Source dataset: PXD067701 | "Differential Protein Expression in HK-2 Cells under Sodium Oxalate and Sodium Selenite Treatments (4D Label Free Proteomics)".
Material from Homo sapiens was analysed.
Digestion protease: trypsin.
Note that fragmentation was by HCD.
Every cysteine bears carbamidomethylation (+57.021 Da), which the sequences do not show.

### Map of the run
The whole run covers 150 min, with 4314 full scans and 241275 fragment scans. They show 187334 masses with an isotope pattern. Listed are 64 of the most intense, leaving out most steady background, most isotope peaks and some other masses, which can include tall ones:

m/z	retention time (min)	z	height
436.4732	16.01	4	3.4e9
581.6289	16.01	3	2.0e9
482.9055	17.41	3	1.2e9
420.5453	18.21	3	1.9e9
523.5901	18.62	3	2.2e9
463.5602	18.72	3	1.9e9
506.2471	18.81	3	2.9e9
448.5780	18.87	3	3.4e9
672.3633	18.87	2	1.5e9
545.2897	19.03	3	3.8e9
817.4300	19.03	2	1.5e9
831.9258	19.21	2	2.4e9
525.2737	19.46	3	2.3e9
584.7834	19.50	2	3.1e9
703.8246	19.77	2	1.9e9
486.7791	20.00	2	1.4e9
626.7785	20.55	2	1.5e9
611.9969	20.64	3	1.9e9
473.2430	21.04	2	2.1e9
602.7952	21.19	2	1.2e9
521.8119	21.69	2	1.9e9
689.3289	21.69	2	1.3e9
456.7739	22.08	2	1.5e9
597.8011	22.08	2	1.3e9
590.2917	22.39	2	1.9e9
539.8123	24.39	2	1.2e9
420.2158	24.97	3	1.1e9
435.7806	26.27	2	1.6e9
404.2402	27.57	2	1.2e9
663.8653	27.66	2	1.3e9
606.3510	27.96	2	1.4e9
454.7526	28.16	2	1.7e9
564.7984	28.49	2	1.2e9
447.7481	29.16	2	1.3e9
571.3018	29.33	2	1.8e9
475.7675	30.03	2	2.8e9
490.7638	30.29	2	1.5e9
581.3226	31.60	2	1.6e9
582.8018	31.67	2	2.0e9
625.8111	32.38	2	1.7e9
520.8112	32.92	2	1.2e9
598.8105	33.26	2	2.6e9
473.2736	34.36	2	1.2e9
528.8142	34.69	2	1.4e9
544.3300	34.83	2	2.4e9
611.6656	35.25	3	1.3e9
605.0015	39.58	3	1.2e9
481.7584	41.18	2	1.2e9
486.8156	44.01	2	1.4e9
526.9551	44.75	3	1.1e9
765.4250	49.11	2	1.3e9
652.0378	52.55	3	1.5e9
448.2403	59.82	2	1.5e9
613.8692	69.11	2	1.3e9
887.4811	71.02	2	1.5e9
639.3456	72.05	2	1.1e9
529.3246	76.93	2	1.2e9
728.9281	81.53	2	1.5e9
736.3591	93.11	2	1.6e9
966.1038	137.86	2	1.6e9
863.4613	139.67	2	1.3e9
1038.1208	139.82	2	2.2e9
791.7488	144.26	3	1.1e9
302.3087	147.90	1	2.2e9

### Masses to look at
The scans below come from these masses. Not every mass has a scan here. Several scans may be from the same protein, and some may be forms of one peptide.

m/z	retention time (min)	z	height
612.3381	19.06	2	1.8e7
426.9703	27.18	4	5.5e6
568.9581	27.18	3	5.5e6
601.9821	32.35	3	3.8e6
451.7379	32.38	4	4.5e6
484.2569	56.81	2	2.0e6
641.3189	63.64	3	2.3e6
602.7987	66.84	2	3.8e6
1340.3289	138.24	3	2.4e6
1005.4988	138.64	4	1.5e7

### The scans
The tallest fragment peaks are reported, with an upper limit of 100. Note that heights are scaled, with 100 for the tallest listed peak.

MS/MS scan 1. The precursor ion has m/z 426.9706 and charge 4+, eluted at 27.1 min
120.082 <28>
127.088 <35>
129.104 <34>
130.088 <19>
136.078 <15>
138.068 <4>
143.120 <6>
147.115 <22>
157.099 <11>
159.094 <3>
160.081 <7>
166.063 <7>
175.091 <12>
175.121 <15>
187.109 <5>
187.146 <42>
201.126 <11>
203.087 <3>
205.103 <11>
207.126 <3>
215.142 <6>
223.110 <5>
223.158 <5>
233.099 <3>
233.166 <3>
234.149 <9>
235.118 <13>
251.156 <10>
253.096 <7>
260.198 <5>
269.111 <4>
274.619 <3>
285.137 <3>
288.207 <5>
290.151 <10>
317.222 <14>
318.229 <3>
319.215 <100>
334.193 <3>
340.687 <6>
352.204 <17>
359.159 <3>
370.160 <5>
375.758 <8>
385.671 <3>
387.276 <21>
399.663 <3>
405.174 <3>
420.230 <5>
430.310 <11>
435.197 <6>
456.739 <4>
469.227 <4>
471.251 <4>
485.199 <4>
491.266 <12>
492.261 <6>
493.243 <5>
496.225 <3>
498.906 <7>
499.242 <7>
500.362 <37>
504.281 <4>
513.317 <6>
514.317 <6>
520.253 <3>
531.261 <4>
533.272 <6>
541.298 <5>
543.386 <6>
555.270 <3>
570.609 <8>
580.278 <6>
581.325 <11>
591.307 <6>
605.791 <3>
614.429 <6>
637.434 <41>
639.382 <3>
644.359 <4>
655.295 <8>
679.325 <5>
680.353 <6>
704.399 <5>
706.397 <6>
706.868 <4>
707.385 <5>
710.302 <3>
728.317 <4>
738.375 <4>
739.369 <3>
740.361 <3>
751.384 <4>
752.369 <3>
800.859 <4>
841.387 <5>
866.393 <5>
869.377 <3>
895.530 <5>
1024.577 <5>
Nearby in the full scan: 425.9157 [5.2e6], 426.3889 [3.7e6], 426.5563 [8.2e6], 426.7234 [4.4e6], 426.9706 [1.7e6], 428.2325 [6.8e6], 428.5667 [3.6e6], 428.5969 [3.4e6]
Fragment matches:
175.121 y1
290.151 y2
405.174 y3
203.087 y3(2+)
533.272 y4
680.353 y5
751.384 y6
866.393 y7
469.227 y8(2+)
555.270 y10(2+)
605.791 y11(2+)
679.325 y12(2+)
498.906 y13(3+)
531.261 y14(3+)
420.230 b8(2+)
120.082 imm. F
499.242 y13(3+)+i
Potential peptides:
* IPHFTATADAFKDDR (probable)
From: Protein disulfide-isomerase A5 (PDIA5, Q14554)

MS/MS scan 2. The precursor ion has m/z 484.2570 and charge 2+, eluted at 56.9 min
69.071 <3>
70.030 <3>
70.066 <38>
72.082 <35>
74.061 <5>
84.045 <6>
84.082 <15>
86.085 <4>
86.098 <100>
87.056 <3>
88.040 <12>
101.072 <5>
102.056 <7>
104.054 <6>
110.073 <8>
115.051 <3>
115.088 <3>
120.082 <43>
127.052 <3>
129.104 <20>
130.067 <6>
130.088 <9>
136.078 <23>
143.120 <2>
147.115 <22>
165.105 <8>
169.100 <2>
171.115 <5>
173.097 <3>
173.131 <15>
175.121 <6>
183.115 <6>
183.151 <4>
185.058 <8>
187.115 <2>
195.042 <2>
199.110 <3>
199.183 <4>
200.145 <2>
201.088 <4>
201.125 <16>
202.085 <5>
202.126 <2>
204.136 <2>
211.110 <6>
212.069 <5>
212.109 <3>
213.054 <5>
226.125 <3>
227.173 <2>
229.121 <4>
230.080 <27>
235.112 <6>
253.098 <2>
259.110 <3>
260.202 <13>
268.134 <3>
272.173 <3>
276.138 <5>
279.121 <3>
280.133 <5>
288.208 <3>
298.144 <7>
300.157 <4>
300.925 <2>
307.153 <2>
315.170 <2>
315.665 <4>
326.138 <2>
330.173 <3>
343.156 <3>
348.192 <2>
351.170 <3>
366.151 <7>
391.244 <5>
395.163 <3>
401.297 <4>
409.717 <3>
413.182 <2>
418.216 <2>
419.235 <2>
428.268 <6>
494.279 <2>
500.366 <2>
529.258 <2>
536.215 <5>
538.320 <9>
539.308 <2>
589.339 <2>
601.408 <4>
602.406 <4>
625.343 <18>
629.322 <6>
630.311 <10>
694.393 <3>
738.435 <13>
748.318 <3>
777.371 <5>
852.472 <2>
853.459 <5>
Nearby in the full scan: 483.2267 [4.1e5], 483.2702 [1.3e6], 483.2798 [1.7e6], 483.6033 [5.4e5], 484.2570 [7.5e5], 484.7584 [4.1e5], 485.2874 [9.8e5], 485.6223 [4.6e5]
Fragment matches:
147.115 y1
260.202 y2
391.244 y3
538.320 y4
625.343 y5
738.435 y6
852.472 y7
230.080 b2
343.156 b3
129.104 y1-H2O
130.088 y1-NH3
418.216 y7-NH3(2+)
212.069 b2-H2O
213.054 b2-NH3
326.138 b3-NH3
88.040 a1
202.085 a2
315.170 a3
366.151 int. SFM
84.082 imm. K-NH3
86.098 imm. L/I
87.056 imm. N
104.054 imm. M
120.082 imm. F
Potential peptides:
* DNISFMLK (secure)
From: Tyrosine-protein kinase JAK1 (JAK1, P23458)

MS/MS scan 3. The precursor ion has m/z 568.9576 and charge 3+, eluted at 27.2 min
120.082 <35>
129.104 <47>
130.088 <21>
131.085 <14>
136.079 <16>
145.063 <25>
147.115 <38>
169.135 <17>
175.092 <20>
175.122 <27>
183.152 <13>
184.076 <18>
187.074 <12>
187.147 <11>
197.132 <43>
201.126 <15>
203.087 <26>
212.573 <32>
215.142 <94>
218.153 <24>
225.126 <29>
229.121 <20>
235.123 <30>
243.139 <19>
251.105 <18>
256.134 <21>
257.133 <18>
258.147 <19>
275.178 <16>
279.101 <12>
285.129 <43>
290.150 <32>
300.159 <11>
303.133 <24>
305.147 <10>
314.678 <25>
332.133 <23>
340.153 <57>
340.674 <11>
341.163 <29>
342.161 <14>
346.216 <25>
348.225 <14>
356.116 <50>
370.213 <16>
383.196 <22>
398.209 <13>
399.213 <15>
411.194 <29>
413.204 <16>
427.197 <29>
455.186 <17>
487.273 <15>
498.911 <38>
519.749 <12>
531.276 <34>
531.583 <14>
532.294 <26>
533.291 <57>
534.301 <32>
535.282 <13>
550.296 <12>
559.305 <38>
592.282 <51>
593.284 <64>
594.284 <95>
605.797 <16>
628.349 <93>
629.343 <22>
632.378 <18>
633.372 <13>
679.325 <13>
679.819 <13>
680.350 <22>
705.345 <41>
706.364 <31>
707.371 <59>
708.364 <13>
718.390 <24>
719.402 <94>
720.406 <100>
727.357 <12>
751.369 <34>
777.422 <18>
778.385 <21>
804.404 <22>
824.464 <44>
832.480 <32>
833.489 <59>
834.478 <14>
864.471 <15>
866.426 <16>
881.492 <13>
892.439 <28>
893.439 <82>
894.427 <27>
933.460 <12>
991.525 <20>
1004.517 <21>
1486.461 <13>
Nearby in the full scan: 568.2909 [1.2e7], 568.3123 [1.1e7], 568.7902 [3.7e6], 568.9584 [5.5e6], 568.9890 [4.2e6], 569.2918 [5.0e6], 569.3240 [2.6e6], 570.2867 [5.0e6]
The same neutral mass as scan 1, in a different charge state and at about the same time. Shared peaks include scan 1's y1, y2, y3(2+), y5, y6, y11(2+), y12(2+) and y13(3+).
Fragment matches:
175.122 y1
290.150 y2
203.087 y3(2+)
680.350 y5
340.674 y5(2+)
751.369 y6
519.749 y9(2+)
605.797 y11(2+)
679.325 y12(2+)
498.911 y13(3+)
708.364 b13(2+)
183.152 a2
120.082 imm. F
Potential peptides:
* IPHFTATADAFKDDR (uncertain)
From: Protein disulfide-isomerase A5 (PDIA5, Q14554), if the peptide is right

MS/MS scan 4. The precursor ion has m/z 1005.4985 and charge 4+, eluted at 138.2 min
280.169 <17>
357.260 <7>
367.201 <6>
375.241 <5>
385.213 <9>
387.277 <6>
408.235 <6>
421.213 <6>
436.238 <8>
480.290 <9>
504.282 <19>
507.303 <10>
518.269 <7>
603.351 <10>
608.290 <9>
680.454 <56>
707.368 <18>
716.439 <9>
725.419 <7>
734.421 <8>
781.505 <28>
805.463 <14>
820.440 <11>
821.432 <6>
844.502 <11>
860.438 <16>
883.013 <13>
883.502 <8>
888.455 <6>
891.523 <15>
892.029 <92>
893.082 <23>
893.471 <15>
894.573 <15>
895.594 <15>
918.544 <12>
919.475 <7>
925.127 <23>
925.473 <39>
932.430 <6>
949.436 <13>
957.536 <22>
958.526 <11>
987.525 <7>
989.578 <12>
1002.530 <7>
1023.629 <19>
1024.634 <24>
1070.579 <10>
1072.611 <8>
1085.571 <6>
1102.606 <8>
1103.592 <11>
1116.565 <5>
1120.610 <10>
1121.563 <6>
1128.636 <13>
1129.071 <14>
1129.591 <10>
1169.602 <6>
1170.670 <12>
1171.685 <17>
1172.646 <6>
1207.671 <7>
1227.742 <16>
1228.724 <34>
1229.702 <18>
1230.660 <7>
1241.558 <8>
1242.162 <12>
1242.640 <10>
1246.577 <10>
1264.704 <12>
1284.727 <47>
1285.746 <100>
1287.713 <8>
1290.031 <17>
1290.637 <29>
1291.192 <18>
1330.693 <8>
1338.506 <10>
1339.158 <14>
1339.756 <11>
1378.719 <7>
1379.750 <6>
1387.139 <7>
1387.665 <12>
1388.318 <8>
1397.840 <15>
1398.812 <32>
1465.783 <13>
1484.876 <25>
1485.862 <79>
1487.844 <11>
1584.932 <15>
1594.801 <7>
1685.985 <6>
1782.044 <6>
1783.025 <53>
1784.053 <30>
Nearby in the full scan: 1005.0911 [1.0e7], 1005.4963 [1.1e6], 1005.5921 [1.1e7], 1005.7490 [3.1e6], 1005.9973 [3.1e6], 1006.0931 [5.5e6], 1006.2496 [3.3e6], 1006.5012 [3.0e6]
Fragment matches:
436.238 y3
608.290 y5
707.368 y6
820.440 y7
1070.579 y9
860.438 y22(3+)
925.127 y24(3+)
949.436 b7
1246.577 b10
1339.756 y12-H2O
Potential peptides:
* FLEWMQNPEAPPPPEPTWEEQQTSVLHLVGDNFR (uncertain)
From: Protein disulfide-isomerase A5 (PDIA5, Q14554), if the peptide is right

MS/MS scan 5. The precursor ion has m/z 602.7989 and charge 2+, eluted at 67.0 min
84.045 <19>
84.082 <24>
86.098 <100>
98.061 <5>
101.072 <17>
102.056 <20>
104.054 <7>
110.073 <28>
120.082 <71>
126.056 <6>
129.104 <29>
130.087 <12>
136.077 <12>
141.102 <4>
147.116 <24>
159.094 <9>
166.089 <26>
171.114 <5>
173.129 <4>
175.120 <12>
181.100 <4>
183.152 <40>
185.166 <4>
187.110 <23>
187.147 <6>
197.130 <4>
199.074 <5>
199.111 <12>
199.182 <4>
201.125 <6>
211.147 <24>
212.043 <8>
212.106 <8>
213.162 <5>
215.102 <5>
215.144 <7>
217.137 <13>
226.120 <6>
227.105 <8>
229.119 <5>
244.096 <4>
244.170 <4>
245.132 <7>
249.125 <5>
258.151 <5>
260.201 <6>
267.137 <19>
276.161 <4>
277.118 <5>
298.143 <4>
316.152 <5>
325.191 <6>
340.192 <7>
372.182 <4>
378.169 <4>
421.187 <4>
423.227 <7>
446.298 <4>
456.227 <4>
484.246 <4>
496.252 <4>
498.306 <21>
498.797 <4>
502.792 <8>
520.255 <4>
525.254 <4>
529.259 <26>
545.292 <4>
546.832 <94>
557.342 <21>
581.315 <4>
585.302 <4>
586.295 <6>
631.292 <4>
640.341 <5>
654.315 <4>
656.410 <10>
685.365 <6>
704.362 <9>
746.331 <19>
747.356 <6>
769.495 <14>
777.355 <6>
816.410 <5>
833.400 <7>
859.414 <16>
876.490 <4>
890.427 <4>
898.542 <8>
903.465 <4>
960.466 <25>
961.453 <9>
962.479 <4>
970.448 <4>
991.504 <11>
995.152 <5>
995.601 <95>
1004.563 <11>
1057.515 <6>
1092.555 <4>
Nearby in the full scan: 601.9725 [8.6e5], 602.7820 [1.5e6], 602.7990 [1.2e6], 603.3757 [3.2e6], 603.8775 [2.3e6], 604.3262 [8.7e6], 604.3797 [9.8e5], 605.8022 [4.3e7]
Fragment matches:
147.116 y1
276.161 y2
423.227 y3
586.295 y4
746.331 y5
859.414 y6
960.466 y7
1057.515 y8
529.259 y8(2+)
245.132 b2
129.104 y1-H2O
130.087 y1-NH3
258.151 y2-H2O
520.255 y8-H2O(2+)
217.137 a2
84.045 imm. E-H2O
84.082 imm. K-NH3
86.098 imm. L/I
102.056 imm. E
120.082 imm. F
136.077 imm. Y
Potential peptides:
* FPTICYFEK (secure)
From: Protein disulfide-isomerase A5 (PDIA5, Q14554)

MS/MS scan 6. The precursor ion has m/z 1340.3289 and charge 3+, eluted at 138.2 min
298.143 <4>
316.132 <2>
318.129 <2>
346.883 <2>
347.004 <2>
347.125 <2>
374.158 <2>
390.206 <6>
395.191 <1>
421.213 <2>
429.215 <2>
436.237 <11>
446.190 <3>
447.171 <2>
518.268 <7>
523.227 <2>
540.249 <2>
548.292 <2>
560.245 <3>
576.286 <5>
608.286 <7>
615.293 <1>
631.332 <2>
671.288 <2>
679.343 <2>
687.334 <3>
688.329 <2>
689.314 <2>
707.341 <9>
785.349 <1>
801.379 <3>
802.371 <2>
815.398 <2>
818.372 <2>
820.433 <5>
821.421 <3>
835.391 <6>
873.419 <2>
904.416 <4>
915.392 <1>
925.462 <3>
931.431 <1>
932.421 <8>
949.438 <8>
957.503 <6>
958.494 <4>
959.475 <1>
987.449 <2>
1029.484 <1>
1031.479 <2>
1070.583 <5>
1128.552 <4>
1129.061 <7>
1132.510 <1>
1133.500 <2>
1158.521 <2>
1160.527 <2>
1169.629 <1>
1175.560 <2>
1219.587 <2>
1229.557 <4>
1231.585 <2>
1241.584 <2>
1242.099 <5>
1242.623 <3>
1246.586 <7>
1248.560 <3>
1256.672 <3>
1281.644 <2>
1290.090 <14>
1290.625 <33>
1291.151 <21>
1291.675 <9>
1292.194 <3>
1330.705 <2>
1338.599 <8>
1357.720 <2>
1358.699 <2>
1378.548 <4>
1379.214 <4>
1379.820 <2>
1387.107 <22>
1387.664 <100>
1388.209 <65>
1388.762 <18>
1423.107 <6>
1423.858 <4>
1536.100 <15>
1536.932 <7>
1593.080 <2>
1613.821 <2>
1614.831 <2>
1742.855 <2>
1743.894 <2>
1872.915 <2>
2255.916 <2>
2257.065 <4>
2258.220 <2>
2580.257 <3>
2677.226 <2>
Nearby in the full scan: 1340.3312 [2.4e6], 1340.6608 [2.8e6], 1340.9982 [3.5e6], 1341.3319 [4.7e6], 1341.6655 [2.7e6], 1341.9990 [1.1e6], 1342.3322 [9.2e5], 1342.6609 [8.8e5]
Fragment matches:
436.237 y3
608.286 y5
707.341 y6
820.433 y7
957.503 y8
1070.583 y9
1169.629 y10
1256.672 y11
1357.720 y12
1613.821 y14
1742.855 y15
1128.552 y19(2+)
1241.584 y21(2+)
390.206 b3
576.286 b4
835.391 b6
949.438 b7
689.314 b5-H2O
931.431 b7-H2O
548.292 a4
1129.061 y19(2+)+i
1614.831 y14+i
Potential peptides:
* FLEWMQNPEAPPPPEPTWEEQQTSVLHLVGDNFR (secure)
From: Protein disulfide-isomerase A5 (PDIA5, Q14554)

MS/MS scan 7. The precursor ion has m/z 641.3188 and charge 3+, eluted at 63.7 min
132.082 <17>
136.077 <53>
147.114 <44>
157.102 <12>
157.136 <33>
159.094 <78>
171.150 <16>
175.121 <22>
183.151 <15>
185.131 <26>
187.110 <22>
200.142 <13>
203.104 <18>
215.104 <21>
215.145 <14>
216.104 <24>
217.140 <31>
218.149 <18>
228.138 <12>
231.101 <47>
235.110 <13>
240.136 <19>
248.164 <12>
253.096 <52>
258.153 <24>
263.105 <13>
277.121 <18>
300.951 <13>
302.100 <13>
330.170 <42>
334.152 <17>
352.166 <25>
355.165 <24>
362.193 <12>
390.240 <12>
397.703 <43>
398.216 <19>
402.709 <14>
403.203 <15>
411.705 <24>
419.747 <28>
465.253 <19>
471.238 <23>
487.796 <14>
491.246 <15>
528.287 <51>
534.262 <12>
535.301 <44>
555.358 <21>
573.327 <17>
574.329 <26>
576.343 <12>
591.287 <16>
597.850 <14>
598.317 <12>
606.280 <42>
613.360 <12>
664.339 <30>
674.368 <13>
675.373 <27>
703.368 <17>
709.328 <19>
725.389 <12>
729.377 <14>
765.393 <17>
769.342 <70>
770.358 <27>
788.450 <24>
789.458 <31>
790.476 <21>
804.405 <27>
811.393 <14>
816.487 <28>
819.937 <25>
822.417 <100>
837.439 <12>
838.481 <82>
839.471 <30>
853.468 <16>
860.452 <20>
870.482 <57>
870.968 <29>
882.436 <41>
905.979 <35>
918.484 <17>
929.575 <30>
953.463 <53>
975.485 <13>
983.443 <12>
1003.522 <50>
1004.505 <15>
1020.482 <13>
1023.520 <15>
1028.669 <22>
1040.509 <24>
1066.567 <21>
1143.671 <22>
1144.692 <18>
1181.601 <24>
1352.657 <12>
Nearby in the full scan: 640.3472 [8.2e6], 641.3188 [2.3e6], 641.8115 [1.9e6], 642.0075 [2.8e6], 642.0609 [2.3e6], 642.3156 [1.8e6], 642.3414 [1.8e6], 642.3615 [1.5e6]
Fragment matches:
147.114 y1
248.164 y2
491.246 y4
606.280 y5
769.342 y6
882.436 y7
953.463 y8
664.339 y11(2+)
709.328 b6
355.165 b6(2+)
822.417 b7
411.705 b7(2+)
1040.509 b9
598.317 y10-H2O(2+)
804.405 b7-H2O
157.102 a2
136.077 imm. Y
Potential peptides:
* SPLCHNLFALYDENTK (secure)
From: Tyrosine-protein kinase JAK1 (JAK1, P23458)

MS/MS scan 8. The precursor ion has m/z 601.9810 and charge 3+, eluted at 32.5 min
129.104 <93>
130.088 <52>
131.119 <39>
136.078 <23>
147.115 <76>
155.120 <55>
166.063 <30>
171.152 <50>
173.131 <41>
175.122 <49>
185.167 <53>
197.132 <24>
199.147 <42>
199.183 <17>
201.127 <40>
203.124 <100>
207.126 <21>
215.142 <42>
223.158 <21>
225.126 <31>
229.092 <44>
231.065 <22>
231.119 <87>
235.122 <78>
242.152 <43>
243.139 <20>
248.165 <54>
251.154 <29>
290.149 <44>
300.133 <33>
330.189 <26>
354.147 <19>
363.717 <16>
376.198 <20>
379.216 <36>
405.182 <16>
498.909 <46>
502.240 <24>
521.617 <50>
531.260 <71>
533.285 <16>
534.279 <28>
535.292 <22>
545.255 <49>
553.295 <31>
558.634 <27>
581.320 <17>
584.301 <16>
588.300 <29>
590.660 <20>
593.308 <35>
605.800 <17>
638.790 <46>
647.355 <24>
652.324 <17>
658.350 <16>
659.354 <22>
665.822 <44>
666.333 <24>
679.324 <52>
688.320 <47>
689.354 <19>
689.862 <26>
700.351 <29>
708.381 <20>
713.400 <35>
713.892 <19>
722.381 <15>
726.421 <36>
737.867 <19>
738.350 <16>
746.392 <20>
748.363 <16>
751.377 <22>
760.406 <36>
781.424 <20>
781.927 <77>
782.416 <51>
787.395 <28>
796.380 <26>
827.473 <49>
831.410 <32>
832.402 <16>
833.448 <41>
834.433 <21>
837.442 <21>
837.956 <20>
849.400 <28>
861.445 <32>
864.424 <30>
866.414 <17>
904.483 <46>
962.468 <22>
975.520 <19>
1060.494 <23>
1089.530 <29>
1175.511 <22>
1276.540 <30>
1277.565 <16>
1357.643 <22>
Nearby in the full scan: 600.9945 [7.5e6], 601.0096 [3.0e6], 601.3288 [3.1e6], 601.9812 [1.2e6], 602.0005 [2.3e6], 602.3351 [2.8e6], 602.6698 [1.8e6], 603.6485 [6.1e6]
Relative to scan 1, this peptide measures about 99.07 Da heavier. Shared peaks include scan 1's y1, y2, y3, y6, y11(2+), y12(2+), y13(3+) and y14(3+).
Fragment matches:
175.122 y1
290.149 y2
405.182 y3
751.377 y6
376.198 y6(2+)
866.414 y7
605.800 y11(2+)
1357.643 y12
679.324 y12(2+)
498.909 y13(3+)
796.380 y14(2+)
531.260 y14(3+)
787.395 y14-H2O(2+)
185.167 a2
Potential peptides:
* VIPHFTATADAFKDDR (probable)
From: Protein disulfide-isomerase A5 (PDIA5, Q14554)

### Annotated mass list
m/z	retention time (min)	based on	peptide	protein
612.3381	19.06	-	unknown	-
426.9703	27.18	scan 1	IPHFTATADAFKDDR	PDIA5
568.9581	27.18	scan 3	IPHFTATADAFKDDR (uncertain)	PDIA5, if the peptide is right
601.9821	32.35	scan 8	VIPHFTATADAFKDDR	PDIA5
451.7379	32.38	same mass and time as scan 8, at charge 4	VIPHFTATADAFKDDR	PDIA5
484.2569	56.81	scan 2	DNISFMLK	JAK1
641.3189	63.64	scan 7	SPLCHNLFALYDENTK	JAK1
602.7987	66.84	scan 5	FPTICYFEK	PDIA5
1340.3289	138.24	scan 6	FLEWMQNPEAPPPPEPTWEEQQTSVLHLVGDNFR	PDIA5
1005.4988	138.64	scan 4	FLEWMQNPEAPPPPEPTWEEQQTSVLHLVGDNFR (uncertain)	PDIA5, if the peptide is right

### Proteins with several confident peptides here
- Scans 1, 5, 6 and 8: 4 peptides of Protein disulfide-isomerase A5 (PDIA5, Q14554). These scans cover residues 227-235, 375-408 and 432-447 of its 519 residues. Scans 3 and 4 may belong here too.
- Scans 2 and 7: 2 peptides of Tyrosine-protein kinase JAK1 (JAK1, P23458). These scans cover residues 71-86 and 534-541 of its 1154 residues.